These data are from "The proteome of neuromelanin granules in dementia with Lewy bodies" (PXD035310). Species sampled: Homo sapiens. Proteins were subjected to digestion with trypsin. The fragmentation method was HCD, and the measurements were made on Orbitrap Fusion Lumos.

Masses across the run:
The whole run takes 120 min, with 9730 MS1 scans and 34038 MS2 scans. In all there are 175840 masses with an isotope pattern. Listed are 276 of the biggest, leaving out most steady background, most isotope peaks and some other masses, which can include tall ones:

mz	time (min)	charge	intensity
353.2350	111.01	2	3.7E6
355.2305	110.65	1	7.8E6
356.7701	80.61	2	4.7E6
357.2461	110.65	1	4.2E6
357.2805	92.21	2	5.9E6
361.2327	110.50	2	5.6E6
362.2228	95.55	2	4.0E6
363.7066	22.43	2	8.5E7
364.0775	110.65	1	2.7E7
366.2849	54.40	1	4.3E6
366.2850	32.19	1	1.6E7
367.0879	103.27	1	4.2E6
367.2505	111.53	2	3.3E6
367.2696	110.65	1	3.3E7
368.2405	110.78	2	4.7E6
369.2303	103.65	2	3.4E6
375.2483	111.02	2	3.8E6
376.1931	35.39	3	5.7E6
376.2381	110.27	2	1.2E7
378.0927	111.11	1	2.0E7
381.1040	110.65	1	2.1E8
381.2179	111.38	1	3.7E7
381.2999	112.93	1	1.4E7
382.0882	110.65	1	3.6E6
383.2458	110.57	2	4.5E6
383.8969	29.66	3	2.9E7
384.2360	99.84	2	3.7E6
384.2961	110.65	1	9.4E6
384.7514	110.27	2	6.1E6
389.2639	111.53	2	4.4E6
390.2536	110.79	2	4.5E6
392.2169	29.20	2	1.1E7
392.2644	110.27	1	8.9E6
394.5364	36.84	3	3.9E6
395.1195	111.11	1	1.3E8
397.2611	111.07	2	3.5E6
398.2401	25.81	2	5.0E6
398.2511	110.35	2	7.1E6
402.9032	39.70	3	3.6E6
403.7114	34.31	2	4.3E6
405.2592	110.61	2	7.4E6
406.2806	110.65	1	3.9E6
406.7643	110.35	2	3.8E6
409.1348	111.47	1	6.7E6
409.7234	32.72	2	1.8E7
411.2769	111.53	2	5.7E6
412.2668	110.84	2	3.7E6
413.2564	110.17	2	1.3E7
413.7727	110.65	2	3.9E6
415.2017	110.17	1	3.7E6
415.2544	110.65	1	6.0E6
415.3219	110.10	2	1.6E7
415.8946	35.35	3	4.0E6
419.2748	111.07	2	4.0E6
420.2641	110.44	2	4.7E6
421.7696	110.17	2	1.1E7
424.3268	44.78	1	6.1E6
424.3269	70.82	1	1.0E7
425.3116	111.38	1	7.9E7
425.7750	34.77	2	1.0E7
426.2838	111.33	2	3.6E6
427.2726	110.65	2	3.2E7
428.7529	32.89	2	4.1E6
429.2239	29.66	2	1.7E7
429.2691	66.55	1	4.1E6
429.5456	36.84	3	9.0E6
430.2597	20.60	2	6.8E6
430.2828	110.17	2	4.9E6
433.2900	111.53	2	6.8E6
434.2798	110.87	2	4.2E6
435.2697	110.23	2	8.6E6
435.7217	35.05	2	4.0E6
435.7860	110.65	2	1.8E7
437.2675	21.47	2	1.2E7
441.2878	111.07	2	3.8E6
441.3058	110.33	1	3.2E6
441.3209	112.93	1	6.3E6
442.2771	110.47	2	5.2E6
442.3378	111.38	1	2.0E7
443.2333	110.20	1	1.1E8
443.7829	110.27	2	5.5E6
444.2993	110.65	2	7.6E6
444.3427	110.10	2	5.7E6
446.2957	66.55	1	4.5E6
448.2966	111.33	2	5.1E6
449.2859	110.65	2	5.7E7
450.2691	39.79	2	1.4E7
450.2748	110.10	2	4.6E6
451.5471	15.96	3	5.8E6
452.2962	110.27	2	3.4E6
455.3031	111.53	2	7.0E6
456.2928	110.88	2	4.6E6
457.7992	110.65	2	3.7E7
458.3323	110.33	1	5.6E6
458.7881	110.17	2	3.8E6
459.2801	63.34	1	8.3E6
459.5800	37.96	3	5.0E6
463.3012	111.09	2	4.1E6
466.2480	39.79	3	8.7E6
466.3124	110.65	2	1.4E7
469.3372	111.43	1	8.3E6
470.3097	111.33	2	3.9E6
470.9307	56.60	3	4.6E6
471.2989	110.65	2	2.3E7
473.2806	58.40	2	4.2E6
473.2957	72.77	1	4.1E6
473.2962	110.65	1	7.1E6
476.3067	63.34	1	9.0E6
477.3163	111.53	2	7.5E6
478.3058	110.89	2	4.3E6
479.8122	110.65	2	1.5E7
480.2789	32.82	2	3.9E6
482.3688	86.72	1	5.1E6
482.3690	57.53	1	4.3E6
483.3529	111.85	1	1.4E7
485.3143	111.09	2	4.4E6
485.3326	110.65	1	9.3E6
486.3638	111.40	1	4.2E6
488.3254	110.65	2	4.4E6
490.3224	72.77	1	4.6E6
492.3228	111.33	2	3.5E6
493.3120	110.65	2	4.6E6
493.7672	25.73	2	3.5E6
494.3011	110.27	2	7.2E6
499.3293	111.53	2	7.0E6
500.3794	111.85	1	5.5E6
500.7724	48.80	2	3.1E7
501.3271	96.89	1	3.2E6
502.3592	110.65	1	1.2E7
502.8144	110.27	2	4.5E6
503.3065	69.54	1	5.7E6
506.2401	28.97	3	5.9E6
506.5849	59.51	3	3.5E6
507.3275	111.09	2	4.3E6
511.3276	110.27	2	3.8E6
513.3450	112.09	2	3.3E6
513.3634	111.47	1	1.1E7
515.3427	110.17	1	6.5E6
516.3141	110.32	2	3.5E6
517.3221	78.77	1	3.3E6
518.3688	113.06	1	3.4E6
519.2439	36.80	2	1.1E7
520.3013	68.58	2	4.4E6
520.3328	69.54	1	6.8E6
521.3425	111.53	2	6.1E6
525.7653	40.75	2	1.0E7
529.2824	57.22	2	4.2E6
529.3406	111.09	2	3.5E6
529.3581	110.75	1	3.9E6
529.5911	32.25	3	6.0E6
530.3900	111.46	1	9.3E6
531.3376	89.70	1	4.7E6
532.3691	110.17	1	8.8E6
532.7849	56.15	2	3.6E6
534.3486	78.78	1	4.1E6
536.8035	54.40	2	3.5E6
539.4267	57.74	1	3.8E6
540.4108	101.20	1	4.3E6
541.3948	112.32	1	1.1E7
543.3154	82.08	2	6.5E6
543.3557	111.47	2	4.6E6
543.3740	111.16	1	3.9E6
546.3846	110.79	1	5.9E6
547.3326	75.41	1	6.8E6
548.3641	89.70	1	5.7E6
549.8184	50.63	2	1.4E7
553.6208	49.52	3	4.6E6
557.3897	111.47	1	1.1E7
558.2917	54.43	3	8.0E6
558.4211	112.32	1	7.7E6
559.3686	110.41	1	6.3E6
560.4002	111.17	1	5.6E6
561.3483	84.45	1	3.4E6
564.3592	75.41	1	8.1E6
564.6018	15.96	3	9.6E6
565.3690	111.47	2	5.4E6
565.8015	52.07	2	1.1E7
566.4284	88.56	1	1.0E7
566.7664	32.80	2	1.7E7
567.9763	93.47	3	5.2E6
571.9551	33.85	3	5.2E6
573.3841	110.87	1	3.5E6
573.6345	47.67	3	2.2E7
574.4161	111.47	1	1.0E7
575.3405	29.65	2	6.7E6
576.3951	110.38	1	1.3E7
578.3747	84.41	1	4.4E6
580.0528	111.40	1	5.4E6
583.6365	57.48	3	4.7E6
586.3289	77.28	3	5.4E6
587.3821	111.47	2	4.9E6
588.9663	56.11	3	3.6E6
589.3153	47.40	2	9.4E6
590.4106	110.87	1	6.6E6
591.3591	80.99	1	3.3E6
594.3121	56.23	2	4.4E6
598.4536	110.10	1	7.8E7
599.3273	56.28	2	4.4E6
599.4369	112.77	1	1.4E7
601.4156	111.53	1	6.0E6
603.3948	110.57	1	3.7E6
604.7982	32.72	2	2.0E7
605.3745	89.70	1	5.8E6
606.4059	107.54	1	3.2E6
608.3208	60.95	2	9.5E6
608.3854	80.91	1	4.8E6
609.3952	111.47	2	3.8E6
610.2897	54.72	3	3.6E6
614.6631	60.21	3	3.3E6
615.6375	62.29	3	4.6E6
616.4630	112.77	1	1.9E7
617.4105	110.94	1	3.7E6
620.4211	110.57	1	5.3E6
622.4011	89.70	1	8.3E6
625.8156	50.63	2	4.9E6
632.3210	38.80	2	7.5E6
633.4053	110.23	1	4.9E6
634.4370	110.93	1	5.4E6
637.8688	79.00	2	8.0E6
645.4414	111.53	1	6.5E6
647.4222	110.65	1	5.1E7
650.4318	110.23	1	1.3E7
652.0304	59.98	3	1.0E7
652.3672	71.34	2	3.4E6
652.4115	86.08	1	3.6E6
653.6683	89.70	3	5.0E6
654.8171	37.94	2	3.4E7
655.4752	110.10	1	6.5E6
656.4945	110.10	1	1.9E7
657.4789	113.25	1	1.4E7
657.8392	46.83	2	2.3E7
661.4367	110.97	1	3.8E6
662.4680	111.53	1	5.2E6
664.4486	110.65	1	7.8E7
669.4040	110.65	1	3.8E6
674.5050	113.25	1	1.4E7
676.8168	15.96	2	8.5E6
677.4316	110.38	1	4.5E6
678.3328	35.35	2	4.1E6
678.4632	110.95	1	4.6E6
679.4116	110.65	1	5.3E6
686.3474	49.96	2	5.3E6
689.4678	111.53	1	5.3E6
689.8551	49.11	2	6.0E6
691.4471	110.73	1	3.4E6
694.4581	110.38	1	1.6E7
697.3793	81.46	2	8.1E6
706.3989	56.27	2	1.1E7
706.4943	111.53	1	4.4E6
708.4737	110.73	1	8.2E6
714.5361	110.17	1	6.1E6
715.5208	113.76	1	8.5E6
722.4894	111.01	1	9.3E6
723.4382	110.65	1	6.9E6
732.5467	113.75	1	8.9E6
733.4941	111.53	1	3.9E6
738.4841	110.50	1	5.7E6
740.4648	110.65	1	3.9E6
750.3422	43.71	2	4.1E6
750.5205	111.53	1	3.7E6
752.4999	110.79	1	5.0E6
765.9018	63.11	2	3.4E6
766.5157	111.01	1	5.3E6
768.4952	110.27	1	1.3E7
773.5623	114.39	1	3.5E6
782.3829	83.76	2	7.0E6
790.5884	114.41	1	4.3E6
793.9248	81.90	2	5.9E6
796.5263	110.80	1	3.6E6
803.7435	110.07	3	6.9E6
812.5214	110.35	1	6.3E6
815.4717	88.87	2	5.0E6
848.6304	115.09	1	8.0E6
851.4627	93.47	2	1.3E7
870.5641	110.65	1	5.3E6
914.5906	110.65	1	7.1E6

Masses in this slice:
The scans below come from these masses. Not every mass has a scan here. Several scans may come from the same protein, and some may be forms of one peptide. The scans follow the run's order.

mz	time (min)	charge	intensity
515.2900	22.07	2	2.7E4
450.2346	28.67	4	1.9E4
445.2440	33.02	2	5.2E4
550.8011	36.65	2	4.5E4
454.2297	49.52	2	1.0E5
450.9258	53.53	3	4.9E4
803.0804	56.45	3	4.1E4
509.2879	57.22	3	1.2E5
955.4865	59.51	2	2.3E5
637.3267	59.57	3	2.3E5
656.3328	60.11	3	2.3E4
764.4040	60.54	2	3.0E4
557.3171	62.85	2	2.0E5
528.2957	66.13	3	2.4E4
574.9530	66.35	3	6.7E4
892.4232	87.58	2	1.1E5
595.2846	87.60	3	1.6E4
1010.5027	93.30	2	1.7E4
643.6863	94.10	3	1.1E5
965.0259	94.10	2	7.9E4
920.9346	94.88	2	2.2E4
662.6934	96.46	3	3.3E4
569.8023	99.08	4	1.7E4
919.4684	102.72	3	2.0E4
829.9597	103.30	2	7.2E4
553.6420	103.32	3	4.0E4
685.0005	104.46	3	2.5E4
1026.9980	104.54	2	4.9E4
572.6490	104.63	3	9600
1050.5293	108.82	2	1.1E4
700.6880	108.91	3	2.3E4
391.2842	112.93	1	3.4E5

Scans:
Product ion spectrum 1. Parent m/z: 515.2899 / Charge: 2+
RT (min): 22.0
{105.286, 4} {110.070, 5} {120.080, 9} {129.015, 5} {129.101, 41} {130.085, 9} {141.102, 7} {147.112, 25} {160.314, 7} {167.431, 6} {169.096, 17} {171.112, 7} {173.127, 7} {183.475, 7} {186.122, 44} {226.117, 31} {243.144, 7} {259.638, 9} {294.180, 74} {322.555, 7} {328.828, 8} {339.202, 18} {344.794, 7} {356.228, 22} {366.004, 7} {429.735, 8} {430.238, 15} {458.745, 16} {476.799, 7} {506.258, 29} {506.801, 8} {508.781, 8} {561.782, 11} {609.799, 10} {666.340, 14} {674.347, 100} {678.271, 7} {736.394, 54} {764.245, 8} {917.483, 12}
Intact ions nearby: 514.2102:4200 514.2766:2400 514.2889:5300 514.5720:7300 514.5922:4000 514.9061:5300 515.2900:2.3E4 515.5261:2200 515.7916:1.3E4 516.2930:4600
Possible sequences: {"IGK(cam)PAPDFK": "60%", "(cam)-IGKPAPDFK": "10%", "something else": "30%"}
Assigned peaks (best match): 120.080: imm(F) | 129.101: y1-H2O+ | 130.085: y1-NH3+ | 141.102: int PA-CO | 147.112: y1+ | 169.096: int PA | 171.112: b2+ | 243.144: int GK(cam) | 294.180: y2+ | 339.202: b3-NH3+ | 356.228: b3+ | 430.238: y7++ | 458.745: y8++ | 506.258: y4+ | 674.347: y6+ | 736.394: b7+

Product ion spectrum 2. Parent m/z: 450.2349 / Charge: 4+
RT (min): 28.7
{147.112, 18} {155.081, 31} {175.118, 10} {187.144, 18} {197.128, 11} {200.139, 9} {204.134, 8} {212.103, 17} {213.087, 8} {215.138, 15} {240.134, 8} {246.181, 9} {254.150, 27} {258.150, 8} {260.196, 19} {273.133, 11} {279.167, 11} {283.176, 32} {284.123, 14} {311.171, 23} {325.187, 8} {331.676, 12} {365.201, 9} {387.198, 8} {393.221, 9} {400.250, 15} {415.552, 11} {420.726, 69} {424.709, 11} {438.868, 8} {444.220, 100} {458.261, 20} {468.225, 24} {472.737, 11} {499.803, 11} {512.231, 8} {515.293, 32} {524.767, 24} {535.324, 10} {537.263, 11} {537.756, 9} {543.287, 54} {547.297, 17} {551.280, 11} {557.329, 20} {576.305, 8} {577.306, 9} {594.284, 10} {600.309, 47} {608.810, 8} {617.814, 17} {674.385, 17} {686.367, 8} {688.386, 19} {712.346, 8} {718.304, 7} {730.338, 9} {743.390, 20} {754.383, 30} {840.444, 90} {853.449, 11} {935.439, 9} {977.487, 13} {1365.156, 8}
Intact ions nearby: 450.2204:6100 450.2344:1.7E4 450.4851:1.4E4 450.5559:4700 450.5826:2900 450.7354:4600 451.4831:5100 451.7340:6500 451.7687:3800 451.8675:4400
Possible sequences: {"RTEGVGPGVPGEVE(cam)MVK": "30%", "RTEGVGPGVPGEVEM(cam)VK": "25%", "RTEGVGPGVPGE(cam)VEMVK": "15%", "something else": "30%"}
Assigned peaks (best match): 147.112: y1+ | 212.103: int GPG | 246.181: y2+ | 254.150: int VGP | 284.123: int PGE | 311.171: int GVGP | 331.676: y5++ | 387.198: b3+ | 424.709: y7++ | 444.220: b4+ | 515.293: a5+ | 537.263: int PGVPGE | 543.287: b5+ | 551.280: y10++ | 600.309: b6+ | 754.383: b8+ | 853.449: b9+

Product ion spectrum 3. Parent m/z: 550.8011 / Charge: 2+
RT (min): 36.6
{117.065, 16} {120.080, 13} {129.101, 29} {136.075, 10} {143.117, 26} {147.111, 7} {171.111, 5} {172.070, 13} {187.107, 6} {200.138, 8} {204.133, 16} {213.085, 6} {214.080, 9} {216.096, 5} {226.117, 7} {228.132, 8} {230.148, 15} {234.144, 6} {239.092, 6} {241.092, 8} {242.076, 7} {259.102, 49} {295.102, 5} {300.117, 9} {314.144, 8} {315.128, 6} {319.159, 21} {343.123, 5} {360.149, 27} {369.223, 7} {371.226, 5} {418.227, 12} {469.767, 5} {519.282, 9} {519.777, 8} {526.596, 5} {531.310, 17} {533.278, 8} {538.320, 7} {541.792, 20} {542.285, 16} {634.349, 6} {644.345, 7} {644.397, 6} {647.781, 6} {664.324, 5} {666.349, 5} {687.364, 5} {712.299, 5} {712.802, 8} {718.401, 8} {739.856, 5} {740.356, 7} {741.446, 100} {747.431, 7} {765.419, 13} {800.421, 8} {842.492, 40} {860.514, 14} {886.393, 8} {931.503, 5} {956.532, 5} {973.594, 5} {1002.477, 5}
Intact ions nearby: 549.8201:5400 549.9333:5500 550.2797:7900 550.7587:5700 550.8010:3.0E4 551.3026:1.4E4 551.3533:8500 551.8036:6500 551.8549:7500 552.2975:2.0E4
Possible sequences: {"(cam)-SNTPILVDGK": "70%", "something else": "30%"}
Assigned peaks: 117.065: a1+ | 129.101: y1-H2O+ | 147.111: y1+ | 187.107: y2-NH3+ | 204.133: y2+ | 216.096: int NT | 241.092: b2-H2O+ | 242.076: b2-NH3+ | 259.102: b2+ | 319.159: y3+ | 343.123: b3-NH3+ | 360.149: b3+ | 371.226: y7++ | 418.227: y4+ | 469.767: y9-H2O++ | 531.310: y5+ | 538.320: int PILVD | 541.792: precursor-H2O++ | 542.285: precursor-NH3++ | 644.397: y6+ | 741.446: y7+ | 842.492: y8+ | 956.532: y9+

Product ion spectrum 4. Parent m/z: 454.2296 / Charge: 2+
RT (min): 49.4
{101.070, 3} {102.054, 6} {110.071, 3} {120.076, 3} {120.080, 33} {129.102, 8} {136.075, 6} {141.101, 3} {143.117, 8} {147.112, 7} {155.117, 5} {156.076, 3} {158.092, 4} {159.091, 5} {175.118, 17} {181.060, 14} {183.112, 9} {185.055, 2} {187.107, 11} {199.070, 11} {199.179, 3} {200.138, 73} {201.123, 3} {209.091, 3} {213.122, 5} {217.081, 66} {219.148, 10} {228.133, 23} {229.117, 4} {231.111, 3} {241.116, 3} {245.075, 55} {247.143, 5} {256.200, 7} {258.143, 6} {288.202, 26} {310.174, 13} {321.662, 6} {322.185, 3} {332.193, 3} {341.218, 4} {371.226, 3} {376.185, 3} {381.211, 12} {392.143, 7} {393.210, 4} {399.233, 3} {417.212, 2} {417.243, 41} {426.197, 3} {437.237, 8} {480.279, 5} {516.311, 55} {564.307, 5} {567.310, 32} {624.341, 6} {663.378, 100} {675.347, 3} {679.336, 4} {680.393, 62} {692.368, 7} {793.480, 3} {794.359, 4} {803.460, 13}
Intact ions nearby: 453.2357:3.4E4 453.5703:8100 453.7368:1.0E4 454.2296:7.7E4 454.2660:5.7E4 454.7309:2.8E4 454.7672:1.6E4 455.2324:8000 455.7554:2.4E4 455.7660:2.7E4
Possible sequences: {"DEFVELR": "95%"}
Assigned peaks: 102.054: imm(E) | 120.080: imm(F) | 158.092: y1-NH3+ | 175.118: y1+ | 201.123: int VE-CO | 217.081: a2+ | 219.148: int FV-CO | 229.117: int VE | 245.075: b2+ | 247.143: int FV | 288.202: y2+ | 332.193: y5++ | 376.185: int EFV | 392.143: b3+ | 399.233: y3-H2O+ | 417.243: y3+ | 516.311: y4+ | 663.378: y5+

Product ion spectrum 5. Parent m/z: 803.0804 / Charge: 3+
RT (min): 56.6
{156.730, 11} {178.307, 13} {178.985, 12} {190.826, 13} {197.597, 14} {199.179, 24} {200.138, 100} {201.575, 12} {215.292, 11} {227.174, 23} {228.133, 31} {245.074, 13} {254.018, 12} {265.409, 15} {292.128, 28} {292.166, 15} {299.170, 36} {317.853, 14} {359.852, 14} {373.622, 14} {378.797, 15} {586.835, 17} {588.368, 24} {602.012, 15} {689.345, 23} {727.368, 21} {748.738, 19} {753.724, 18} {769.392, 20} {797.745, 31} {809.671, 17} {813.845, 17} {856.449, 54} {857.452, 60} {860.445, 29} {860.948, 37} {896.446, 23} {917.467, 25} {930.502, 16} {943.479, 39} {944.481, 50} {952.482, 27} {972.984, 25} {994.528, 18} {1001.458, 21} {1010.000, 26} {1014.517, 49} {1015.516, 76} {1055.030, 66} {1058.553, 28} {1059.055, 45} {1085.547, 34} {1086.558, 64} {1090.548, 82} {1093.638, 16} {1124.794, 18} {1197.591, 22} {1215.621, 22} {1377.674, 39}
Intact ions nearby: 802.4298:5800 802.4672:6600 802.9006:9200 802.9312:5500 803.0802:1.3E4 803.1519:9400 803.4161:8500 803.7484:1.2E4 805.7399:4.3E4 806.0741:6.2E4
Possible sequences: {"(cam)-AVAFQNPQTHVIENLHAAAYR": "35%", "something else": "65%"}
Assigned peaks: 200.138: a2+ | 228.133: b2+ | 299.170: b3+ | 727.368: y19+++ | 860.445: b15++ | 860.948: b15++ M+1 | 917.467: y16++ | 972.984: y17-NH3++ | 1055.030: y18++ | 1090.548: y19++

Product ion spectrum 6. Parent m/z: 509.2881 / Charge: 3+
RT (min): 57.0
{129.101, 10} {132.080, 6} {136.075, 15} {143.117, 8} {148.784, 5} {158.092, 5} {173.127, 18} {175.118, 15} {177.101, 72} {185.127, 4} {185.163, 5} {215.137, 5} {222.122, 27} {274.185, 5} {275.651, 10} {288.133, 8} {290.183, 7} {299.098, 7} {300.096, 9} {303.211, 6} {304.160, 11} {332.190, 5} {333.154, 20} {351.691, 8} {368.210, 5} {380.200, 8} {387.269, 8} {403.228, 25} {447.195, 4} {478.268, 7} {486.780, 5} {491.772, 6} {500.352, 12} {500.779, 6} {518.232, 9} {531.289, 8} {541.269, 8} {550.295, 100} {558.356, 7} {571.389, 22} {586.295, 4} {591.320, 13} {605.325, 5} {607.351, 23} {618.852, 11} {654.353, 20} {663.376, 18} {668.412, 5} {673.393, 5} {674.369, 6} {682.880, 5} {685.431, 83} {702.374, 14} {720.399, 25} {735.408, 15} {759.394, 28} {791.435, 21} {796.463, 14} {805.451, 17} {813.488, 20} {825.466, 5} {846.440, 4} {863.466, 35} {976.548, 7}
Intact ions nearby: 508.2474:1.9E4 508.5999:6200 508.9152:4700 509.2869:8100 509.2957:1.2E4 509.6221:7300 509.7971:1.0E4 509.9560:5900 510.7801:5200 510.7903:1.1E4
Possible sequences: {"SIVHAVQAGIFVER": "99%"}
Assigned peaks: 158.092: y1-NH3+ | 173.127: a2+ | 175.118: y1+ | 275.651: y4++ | 304.160: y2+ | 332.190: y5++ | 368.210: b7++ | 403.228: y3+ | 500.779: y9-H2O++ | 550.295: y4+ | 607.351: b6+ | 654.353: y12-H2O++ | 663.376: y5+ | 720.399: y6+ | 735.408: b7+ | 791.435: y7+ | 846.440: b9-NH3+ | 863.466: b9+ | 976.548: b10+

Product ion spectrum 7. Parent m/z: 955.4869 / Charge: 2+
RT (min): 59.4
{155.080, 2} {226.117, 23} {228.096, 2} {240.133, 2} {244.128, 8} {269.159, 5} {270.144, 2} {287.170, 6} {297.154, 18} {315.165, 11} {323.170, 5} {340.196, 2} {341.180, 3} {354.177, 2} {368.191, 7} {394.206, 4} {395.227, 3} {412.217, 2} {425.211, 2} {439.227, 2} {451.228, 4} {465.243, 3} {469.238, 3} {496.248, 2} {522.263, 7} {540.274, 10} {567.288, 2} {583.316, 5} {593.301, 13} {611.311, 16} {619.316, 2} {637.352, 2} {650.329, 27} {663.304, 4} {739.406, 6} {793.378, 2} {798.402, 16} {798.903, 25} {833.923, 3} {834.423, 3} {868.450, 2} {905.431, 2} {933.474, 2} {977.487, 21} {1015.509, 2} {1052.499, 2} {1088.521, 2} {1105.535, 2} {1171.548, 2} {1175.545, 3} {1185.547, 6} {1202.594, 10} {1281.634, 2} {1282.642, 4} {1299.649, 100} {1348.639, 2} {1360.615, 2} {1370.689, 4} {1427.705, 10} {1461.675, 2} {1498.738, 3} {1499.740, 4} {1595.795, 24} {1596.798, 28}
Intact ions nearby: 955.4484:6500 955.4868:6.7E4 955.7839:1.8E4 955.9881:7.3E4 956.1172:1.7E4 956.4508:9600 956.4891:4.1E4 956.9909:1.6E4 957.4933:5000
Possible sequences: {"ATAAPAGAPPQPQDLEFTK": "99%"}
Assigned peaks: 155.080: b2-H2O+ | 226.117: b3-H2O+ | 240.133: int AAP | 244.128: b3+ | 287.170: a4+ | 297.154: b4-H2O+ | 315.165: b4+ | 323.170: int PPQ | 341.180: int TAAP | 354.177: int QPQ | 394.206: b5-H2O+ | 395.227: y3+ | 412.217: b5+ | 451.228: int PQPQ | 465.243: b6-H2O+ | 522.263: b7-H2O+ | 540.274: b7+ | 583.316: a8+ | 593.301: b8-H2O+ | 611.311: b8+ | 637.352: y5+ | 650.329: y11++ | 663.304: int PPQPQD | 798.402: y15++ | 798.903: y15++ M+1 | 833.923: y16++ | 834.423: y16++ M+1 | 933.474: b11+ | 977.487: y8+ | 1088.521: y9-NH3+ | 1202.594: y10+ | 1281.634: y11-H2O+ | 1299.649: y11+ | 1370.689: y12+ | 1427.705: y13+ | 1498.738: y14+ | 1499.740: y14+ M+1 | 1595.795: y15+ | 1596.798: y15+ M+1

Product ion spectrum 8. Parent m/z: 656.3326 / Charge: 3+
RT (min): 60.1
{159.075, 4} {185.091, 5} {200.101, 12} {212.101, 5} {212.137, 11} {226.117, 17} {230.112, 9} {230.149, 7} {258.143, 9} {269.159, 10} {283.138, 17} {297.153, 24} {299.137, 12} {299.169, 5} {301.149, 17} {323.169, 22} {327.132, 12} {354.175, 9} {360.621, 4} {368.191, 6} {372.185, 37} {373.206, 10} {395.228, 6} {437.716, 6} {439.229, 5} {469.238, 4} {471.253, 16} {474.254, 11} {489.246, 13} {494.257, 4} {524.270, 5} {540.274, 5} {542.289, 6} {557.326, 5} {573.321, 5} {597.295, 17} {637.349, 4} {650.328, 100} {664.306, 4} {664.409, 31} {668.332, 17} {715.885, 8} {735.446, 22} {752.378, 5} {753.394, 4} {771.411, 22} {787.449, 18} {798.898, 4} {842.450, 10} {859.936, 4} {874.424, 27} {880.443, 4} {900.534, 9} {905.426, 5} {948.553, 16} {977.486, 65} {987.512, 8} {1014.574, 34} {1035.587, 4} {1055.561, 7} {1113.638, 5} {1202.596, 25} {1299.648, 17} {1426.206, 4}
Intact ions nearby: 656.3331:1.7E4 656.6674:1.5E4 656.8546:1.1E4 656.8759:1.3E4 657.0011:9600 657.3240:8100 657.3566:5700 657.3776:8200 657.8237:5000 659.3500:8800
Compared with scan 7, the neutral mass is about 57.02 Da heavier. The peaks in common include scan 7's y3+, y5+, y8+, y10+, y11+ and y11++. Shifted by that mass: that scan's b3+ to 301.149, b4+ to 372.185, b5+ to 469.238, b7+ to 597.295, b8+ to 668.332.
Possible sequences: {"(cam)-ATAAPAGAPPQPQDLEFTK": "70%", "something else": "30%"}
Assigned peaks: 200.101: int AGA | 212.101: b2-H2O+ | 226.117: int PQ | 230.112: b2+ | 230.149: y2-H2O+ | 283.138: b3-H2O+ | 297.153: int APAG | 301.149: b3+ | 323.169: int PPQ | 354.175: b4-H2O+ | 372.185: b4+ | 395.228: y3+ | 469.238: b5+ | 489.246: y8++ | 524.270: y4+ | 540.274: b6+ | 597.295: b7+ | 637.349: y5+ | 650.328: y11++ | 668.332: b8+ | 752.378: y6+ | 880.443: y7+ | 977.486: y8+ | 1202.596: y10+ | 1299.648: y11+

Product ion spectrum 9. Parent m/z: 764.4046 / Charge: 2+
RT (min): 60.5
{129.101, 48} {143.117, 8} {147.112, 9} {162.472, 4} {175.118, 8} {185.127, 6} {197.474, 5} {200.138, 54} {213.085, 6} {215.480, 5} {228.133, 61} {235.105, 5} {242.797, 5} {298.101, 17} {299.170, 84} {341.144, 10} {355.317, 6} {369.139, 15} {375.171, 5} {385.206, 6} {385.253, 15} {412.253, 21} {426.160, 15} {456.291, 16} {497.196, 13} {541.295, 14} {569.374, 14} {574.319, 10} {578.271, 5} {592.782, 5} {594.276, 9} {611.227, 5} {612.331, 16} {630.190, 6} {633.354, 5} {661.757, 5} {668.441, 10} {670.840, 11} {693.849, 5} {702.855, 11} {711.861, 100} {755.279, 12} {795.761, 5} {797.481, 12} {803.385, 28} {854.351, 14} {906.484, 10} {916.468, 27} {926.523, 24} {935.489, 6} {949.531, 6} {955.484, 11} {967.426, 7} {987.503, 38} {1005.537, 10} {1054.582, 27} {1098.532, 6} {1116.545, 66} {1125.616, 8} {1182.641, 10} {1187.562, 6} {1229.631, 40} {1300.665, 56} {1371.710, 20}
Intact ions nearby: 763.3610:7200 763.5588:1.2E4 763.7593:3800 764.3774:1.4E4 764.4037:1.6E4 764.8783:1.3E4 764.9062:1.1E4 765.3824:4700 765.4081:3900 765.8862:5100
Possible sequences: {"(cam)-VAAIEALNDGELQK": "85%", "something else": "15%"}
Assigned peaks: 129.101: a1+ | 147.112: y1+ | 185.127: int AI | 200.138: a2+ | 228.133: b2+ | 299.170: b3+ | 385.206: int AAIE | 412.253: b4+ | 541.295: b5+ | 574.319: y5+ | 612.331: b6+ | 803.385: y7+ | 916.468: y8+ | 987.503: y9+ | 1098.532: y10-H2O+ | 1116.545: y10+ | 1229.631: y11+ | 1300.665: y12+ | 1371.710: y13+

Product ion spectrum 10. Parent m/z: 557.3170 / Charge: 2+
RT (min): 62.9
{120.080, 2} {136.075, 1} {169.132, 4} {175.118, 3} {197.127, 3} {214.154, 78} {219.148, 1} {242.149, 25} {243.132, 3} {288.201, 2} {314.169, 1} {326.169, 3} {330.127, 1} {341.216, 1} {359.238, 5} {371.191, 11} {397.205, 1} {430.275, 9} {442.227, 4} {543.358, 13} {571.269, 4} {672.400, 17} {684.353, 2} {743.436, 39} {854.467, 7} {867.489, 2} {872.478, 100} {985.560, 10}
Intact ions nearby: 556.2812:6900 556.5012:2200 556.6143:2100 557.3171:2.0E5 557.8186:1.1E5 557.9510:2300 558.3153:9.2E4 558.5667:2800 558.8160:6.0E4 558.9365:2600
Possible sequences: {"(ac)-KAEATVIPSR": "50%", "K(ac)AEATVIPSR": "40%"}
Assigned peaks (best match): 175.118: y1+ | 214.154: a2+ | 242.149: b2+ | 371.191: b3+ | 442.227: b4+ | 672.400: y6+ | 743.436: y7+ | 854.467: y8-H2O+ | 872.478: y8+

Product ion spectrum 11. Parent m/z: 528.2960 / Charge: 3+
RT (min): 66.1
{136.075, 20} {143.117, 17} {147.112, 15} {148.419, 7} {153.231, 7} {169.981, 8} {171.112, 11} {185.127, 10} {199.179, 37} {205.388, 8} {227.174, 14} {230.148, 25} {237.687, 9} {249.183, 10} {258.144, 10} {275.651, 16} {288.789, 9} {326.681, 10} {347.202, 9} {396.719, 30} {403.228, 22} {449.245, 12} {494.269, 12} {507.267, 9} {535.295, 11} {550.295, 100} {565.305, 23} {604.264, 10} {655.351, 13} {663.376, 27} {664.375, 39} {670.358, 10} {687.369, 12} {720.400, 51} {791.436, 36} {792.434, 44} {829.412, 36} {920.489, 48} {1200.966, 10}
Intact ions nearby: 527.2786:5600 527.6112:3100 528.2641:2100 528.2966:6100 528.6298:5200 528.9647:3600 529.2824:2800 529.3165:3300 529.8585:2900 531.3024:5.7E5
Relative to scan 6, the neutral mass is about 57.02 Da heavier. Recurring here: that scan's y3+, y4+, y4++, y5+, y6+ and y7+. Shifted by that mass, divided by the ion's charge: that scan's b6+ to 664.375, b7+ to 792.434, b7++ to 396.719, b9+ to 920.489.
Possible sequences: {"(cam)-SIVHAVQAGIFVER": "55%", "SIVH(cam)AVQAGIFVER": "5%", "something else": "40%"}
Assigned peaks (best match): 143.117: int AV-CO | 171.112: int AV | 230.148: a2+ | 258.144: b2+ | 275.651: y4++ | 396.719: b7++ | 403.228: y3+ | 494.269: b4+ | 550.295: y4+ | 565.305: b5+ | 663.376: y5+ | 664.375: b6+ | 720.400: y6+ | 791.436: y7+ | 792.434: b7+ | 920.489: b9+

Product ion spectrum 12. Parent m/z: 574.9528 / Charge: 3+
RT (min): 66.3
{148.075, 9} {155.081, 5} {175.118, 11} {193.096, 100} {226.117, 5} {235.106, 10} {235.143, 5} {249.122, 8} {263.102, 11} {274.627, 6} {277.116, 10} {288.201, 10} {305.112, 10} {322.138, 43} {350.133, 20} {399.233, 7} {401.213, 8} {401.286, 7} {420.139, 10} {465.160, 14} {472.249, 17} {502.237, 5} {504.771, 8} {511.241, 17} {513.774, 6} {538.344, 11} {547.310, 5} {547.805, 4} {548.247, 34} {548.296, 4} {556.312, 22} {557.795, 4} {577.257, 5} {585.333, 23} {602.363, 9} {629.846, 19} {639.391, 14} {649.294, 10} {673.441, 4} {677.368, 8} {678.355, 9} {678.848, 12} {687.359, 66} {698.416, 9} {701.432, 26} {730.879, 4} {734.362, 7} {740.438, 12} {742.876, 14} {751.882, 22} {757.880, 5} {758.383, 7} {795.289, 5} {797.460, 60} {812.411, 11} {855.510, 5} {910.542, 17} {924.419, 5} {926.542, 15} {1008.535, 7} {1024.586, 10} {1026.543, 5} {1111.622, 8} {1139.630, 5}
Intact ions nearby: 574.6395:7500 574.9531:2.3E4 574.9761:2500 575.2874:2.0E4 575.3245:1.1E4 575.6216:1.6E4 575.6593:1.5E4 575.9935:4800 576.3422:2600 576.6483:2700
Possible sequences: {"(cam)-YEDFSNLGTTHLLR": "80%", "something else": "20%"}
Assigned peaks: 175.118: y1+ | 193.096: a1+ | 235.106: int FS | 263.102: int DF | 288.201: y2+ | 322.138: a2+ | 350.133: b2+ | 399.233: y7++ | 401.286: y3+ | 465.160: b3+ | 538.344: y4+ | 547.310: y10-H2O++ | 547.805: y10-NH3++ | 556.312: y10++ | 629.846: y11++ | 639.391: y5+ | 678.355: y12-H2O++ | 678.848: y12-NH3++ | 687.359: y12++ | 740.438: y6+ | 742.876: y13-H2O++ | 751.882: y13++ | 795.289: b6-H2O+ | 797.460: y7+ | 910.542: y8+ | 1024.586: y9+ | 1111.622: y10+

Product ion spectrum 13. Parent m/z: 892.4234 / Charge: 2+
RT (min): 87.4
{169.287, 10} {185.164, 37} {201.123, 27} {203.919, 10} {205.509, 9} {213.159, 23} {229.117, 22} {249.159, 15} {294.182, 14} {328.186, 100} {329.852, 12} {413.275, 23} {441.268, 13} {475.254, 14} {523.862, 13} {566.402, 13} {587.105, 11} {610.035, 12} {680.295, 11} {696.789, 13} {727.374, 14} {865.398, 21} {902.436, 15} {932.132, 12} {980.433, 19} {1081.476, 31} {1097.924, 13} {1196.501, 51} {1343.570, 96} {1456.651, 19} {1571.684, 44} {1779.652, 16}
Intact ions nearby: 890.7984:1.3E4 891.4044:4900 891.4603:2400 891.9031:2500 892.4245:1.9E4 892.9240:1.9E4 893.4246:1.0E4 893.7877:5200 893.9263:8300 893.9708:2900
Possible sequences: {"VIDIFDTDGNGEVDFK": "99%"}
Assigned peaks: 185.164: a2+ | 201.123: int ID-CO | 213.159: b2+ | 229.117: int ID | 294.182: y2+ | 328.186: b3+ | 413.275: a4+ | 441.268: b4+ | 865.398: y8+ | 980.433: y9+ | 1081.476: y10+ | 1196.501: y11+ | 1343.570: y12+ | 1456.651: y13+ | 1571.684: y14+

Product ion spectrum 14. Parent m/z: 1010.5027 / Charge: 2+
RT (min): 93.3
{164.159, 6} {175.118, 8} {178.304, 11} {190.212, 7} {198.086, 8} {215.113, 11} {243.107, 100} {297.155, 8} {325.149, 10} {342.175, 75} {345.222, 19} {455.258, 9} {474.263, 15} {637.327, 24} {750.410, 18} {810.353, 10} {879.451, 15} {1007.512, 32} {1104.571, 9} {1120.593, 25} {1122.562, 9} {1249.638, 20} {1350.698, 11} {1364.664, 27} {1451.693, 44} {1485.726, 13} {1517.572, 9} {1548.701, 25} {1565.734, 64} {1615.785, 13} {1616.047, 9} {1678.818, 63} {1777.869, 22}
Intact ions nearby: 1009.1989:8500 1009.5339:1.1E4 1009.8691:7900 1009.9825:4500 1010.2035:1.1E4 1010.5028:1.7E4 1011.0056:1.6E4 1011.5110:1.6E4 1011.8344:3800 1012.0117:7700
Possible sequences: {"(cam)-GQVLNSDELQELYEGLR": "70%", "something else": "30%"}
Assigned peaks: 175.118: y1+ | 215.113: a2+ | 243.107: b2+ | 325.149: b3-NH3+ | 342.175: b3+ | 345.222: y3+ | 455.258: b4+ | 474.263: y4+ | 637.327: y5+ | 750.410: y6+ | 879.451: y7+ | 1007.512: y8+ | 1120.593: y9+ | 1249.638: y10+ | 1364.664: y11+ | 1451.693: y12+ | 1548.701: y13-NH3+ | 1565.734: y13+ | 1678.818: y14+

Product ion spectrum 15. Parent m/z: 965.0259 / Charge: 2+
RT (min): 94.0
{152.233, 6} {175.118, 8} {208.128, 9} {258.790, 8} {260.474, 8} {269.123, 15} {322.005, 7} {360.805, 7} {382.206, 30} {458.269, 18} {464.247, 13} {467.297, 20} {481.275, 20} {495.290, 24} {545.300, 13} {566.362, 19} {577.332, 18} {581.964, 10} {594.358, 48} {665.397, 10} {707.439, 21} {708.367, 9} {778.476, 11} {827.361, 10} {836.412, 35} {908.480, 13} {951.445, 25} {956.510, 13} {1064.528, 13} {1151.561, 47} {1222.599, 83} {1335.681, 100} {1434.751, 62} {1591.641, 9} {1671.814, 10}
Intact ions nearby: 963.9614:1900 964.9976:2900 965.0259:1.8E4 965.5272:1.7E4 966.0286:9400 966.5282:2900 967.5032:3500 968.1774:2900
Possible sequences: {"LPNGLVIASLENYSPVSR": "99%"}
Assigned peaks: 175.118: y1+ | 269.123: int PNG | 382.206: b4+ | 458.269: y4+ | 467.297: a5+ | 481.275: int PNGLV | 495.290: b5+ | 545.300: y5+ | 566.362: a6+ | 577.332: b6-NH3+ | 594.358: b6+ | 707.439: b7+ | 708.367: y6+ | 778.476: b8+ | 908.480: y17++ | 951.445: y8+ | 956.510: precursor-NH3++ | 1064.528: y9+ | 1151.561: y10+ | 1222.599: y11+ | 1335.681: y12+ | 1434.751: y13+

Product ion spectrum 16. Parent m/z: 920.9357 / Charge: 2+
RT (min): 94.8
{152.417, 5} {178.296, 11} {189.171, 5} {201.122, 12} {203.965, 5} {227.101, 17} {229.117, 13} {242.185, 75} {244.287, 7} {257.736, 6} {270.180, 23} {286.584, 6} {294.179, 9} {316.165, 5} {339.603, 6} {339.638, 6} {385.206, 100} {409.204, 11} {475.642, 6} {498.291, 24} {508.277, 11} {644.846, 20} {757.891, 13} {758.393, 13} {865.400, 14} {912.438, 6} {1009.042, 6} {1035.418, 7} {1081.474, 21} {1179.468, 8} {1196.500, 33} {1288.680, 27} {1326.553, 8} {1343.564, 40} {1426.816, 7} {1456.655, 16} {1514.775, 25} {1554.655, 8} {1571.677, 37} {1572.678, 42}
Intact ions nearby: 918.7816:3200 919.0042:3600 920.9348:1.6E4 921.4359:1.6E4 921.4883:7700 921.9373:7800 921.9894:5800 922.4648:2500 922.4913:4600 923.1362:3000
Compared with scan 13, this peptide measures about 57.02 Da heavier. The peaks in common include scan 13's y2+, y8+, y10+, y11+, y12+, y13+ and y14+. Moved by the same mass: that scan's b2+ to 270.180, b3+ to 385.206, b4+ to 498.291.
Possible sequences: {"(cam)-VIDIFDTDGNGEVDFK": "60%", "something else": "40%"}
Assigned peaks: 201.122: int ID-CO | 229.117: int ID | 242.185: a2+ | 270.180: b2+ | 294.179: y2+ | 385.206: b3+ | 409.204: y3+ | 498.291: b4+ | 508.277: y4+ | 865.400: y8+ | 1081.474: y10+ | 1179.468: y11-NH3+ | 1196.500: y11+ | 1326.553: y12-NH3+ | 1343.564: y12+ | 1456.655: y13+ | 1554.655: y14-NH3+ | 1571.677: y14+ | 1572.678: y14+ M+1

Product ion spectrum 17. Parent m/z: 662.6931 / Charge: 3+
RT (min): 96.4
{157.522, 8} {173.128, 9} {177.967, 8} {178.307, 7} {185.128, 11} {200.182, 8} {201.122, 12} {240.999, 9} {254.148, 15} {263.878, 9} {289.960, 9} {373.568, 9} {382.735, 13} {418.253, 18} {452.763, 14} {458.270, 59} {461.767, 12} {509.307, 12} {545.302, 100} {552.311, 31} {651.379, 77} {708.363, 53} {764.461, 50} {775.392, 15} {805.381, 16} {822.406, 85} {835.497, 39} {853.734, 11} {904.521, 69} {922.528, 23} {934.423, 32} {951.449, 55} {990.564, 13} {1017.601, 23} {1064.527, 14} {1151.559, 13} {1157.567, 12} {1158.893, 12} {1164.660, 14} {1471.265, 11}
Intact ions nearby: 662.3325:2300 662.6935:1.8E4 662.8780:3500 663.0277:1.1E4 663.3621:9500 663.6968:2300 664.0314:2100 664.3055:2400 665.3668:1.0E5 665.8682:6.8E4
Possible sequences: {"(cam)-LPNGLVIASLENYSPVSR": "30%", "something else": "70%"}
Assigned peaks: 173.128: int SL-CO | 185.128: int IA | 201.122: int SL | 458.270: y4+ | 545.302: y5+ | 552.311: b5+ | 651.379: b6+ | 708.363: y6+ | 764.461: b7+ | 805.381: y7-NH3+ | 822.406: y7+ | 835.497: b8+ | 904.521: b9-H2O+ | 922.528: b9+ | 934.423: y8-NH3+ | 951.449: y8+ | 1017.601: b10-H2O+ | 1064.527: y9+ | 1151.559: y10+ | 1164.660: b11+

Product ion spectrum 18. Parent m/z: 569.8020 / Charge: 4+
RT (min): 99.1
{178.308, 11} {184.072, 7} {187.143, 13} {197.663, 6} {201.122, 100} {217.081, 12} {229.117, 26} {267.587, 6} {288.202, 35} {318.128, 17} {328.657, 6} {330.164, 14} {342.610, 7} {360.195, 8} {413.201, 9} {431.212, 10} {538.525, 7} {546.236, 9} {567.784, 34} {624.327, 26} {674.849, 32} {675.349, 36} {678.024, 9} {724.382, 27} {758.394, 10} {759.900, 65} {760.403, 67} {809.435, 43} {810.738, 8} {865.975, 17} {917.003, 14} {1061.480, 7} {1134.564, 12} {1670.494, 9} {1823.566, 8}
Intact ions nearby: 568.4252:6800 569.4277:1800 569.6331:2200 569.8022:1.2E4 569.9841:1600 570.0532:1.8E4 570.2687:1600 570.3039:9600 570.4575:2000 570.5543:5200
Possible sequences: {"DITDTLVAVTISEGAHHLDLR": "99%"}
Assigned peaks: 201.122: a2+ | 217.081: int TD | 229.117: b2+ | 288.202: y2+ | 318.128: int TDT | 330.164: b3+ | 431.212: int ITDT | 546.236: b5+ | 567.784: y10++ | 624.327: y11++ | 674.849: y12++ | 675.349: y12++ M+1 | 724.382: y13++ | 758.394: b7+ | 759.900: y14++ | 760.403: y14++ M+1 | 809.435: y15++ | 865.975: y16++ | 1134.564: y10+

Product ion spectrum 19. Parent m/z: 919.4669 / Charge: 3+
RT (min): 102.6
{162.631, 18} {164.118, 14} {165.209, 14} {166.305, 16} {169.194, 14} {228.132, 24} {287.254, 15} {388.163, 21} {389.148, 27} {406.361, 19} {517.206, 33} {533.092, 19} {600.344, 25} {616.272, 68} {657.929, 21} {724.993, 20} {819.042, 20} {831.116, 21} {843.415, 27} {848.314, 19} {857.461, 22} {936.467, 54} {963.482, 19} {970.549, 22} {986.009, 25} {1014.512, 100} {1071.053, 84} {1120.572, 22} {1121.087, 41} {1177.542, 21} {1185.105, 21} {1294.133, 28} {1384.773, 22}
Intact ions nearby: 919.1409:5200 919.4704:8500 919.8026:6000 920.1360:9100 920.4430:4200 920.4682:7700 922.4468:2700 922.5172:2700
Possible sequences: {"(cam)-LGC(cam)EVLGVSVDSQFTHLAWINTPR": "40%", "something else": "60%"}
Assigned peaks: 228.132: b2+ | 388.163: b3+ | 389.148: int C(cam)EV | 517.206: b4+ | 600.344: y5+ | 616.272: b5+ | 843.415: y14++ | 857.461: y7+ | 936.467: y16++ | 970.549: y8+ | 986.009: y17++ | 1014.512: y18++ | 1071.053: y19++ | 1120.572: y20++ | 1185.105: y21++

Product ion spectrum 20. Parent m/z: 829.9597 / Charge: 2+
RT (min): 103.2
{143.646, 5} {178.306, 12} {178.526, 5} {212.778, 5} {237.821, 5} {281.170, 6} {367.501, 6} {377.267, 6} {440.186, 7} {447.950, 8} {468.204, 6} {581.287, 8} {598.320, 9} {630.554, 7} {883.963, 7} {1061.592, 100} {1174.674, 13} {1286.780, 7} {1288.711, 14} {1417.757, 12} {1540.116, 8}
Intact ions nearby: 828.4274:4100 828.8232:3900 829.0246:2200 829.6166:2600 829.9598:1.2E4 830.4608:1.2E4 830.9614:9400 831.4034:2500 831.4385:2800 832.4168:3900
Possible sequences: {"AAVENLPTFLVELSR": "90%"}
Assigned peaks: 468.204: b5-NH3+ | 581.287: b6-NH3+ | 598.320: b6+ | 1061.592: y9+ | 1174.674: y10+ | 1288.711: y11+ | 1417.757: y12+

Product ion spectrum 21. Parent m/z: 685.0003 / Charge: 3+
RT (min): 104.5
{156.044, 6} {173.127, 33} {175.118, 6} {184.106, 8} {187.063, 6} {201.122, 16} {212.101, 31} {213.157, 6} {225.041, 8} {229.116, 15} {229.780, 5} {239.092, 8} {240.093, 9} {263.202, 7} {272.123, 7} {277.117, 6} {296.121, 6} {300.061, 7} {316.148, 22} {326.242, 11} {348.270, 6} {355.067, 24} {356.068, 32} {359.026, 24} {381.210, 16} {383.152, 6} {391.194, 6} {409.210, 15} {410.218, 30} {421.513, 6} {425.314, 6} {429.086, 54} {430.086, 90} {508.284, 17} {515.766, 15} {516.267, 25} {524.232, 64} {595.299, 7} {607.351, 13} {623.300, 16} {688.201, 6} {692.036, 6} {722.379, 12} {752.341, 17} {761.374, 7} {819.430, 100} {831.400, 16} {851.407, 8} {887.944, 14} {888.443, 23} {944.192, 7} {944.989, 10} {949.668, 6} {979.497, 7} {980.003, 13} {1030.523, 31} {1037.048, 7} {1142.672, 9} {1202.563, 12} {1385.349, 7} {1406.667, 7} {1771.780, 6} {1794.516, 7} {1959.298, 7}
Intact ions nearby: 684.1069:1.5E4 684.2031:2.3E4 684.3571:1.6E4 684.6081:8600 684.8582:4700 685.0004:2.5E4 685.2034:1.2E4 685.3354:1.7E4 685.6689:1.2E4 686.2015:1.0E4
Possible sequences: {"(pyro)-QPSLDVEVGDPNPDVVSFR": "99%"}
Assigned peaks: 175.118: y1+ | 272.123: int VGD | 296.121: b3+ | 316.148: int SLD | 391.194: b4-H2O+ | 410.218: y7++ | 508.284: y4+ | 515.766: y9++ | 524.232: b5+ | 607.351: y5+ | 623.300: b6+ | 722.379: y6+ | 752.341: b7+ | 819.430: y7+ | 851.407: b8+ | 1030.523: y9+ | 1202.563: y11+

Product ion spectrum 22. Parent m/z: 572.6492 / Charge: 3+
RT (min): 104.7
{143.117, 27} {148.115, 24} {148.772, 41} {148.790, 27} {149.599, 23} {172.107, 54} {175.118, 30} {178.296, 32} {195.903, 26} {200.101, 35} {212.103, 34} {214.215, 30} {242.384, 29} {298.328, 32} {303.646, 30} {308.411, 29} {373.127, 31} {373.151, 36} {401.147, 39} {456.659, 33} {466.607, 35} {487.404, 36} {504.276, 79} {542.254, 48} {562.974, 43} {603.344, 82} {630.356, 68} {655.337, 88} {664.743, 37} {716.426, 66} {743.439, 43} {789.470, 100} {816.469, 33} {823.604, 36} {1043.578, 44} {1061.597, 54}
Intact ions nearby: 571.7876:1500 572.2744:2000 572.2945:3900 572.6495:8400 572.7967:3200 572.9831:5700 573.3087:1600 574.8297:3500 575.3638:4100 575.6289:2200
Possible sequences: {"(cam)-AAVENLPTFLVELSR": "70%", "something else": "30%"}
Assigned peaks: 172.107: a2+ | 175.118: y1+ | 200.101: b2+ | 504.276: y4+ | 542.254: b5+ | 603.344: y5+ | 655.337: b6+ | 716.426: y6+ | 1043.578: y9-H2O+ | 1061.597: y9+

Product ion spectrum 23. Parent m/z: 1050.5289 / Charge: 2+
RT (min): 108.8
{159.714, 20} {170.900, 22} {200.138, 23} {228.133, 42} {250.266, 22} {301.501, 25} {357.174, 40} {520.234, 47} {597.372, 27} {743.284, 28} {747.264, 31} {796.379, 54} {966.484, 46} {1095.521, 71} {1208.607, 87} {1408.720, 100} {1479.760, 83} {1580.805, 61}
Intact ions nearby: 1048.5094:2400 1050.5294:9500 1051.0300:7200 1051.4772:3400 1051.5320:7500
Possible sequences: {"NLEYTASLLEAVYIDETR": "99%"}
Assigned peaks: 200.138: a2+ | 228.133: b2+ | 357.174: b3+ | 520.234: b4+ | 796.379: y6+ | 966.484: y8+ | 1095.521: y9+ | 1208.607: y10+ | 1408.720: y12+ | 1479.760: y13+ | 1580.805: b14+

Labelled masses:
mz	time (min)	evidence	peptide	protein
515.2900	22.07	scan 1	IGK(cam)PAPDFK (uncertain)	PRDX2, if the peptide is right
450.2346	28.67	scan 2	RTEGVGPGVPGEVE(cam)MVK (only a guess)	MAPK3, if the peptide is right
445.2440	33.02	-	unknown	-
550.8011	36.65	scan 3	(cam)-SNTPILVDGK (uncertain)	GPI, if the peptide is right
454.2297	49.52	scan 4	DEFVELR	PDE1B
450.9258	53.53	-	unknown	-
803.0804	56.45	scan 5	(cam)-AVAFQNPQTHVIENLHAAAYR (only a guess)	UQCRC2, if the peptide is right
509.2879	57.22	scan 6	SIVHAVQAGIFVER	PDE1B (or a close relative)
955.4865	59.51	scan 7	ATAAPAGAPPQPQDLEFTK	UQCRC2
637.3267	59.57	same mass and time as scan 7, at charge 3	ATAAPAGAPPQPQDLEFTK	UQCRC2
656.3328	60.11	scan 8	(cam)-ATAAPAGAPPQPQDLEFTK (uncertain)	UQCRC2, if the peptide is right
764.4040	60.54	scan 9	(cam)-VAAIEALNDGELQK	ST13 (or a close relative)
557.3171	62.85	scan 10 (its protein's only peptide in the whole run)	(ac)-KAEATVIPSR (site uncertain)	MS4A10 (rests on one peptide)
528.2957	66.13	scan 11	(cam)-SIVHAVQAGIFVER (uncertain)	PDE1B (or a close relative), if the peptide is right
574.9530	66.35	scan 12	(cam)-YEDFSNLGTTHLLR (uncertain)	UQCRC2, if the peptide is right
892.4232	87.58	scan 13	VIDIFDTDGNGEVDFK	PPP3R1
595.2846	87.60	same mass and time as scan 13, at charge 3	VIDIFDTDGNGEVDFK	PPP3R1
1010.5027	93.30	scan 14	(cam)-GQVLNSDELQELYEGLR (uncertain)	PDXK, if the peptide is right
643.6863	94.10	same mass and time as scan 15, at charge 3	LPNGLVIASLENYSPVSR	UQCRC2
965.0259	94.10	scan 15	LPNGLVIASLENYSPVSR	UQCRC2
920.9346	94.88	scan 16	(cam)-VIDIFDTDGNGEVDFK (uncertain)	PPP3R1, if the peptide is right
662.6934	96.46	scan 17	(cam)-LPNGLVIASLENYSPVSR (only a guess)	UQCRC2, if the peptide is right
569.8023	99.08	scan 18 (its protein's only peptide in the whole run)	DITDTLVAVTISEGAHHLDLR	PRCP (rests on one peptide)
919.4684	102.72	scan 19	(cam)-LGC(cam)EVLGVSVDSQFTHLAWINTPR (only a guess)	PRDX2, if the peptide is right
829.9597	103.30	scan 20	AAVENLPTFLVELSR	KPNB1
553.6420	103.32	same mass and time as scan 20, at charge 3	AAVENLPTFLVELSR	KPNB1
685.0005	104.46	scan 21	(pyro)-QPSLDVEVGDPNPDVVSFR	PDE1B
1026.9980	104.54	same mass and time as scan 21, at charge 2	(pyro)-QPSLDVEVGDPNPDVVSFR	PDE1B
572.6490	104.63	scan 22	(cam)-AAVENLPTFLVELSR (uncertain)	KPNB1, if the peptide is right
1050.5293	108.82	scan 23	NLEYTASLLEAVYIDETR	PDE1B
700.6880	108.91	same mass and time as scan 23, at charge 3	NLEYTASLLEAVYIDETR	PDE1B
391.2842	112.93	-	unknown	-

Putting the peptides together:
- Scans 4, 6, 21 and 23: 4 peptides of Dual specificity calcium/calmodulin-dependent 3',5'-cyclic nucleotide phosphodiesterase 1B (PDE1B, Q01064). These scans cover residues 59-76, 124-137, 318-324 and 464-482 of its 536 residues. 1 of the peptides could also come from a close relative. Scan 11 may belong here too.
- Scans 7 and 15: 2 peptides of Cytochrome b-c1 complex subunit 2, mitochondrial (UQCRC2, P22695). These scans cover residues 24-60 of its 453 residues. Scans 5, 8, 12 and 17 may belong here too.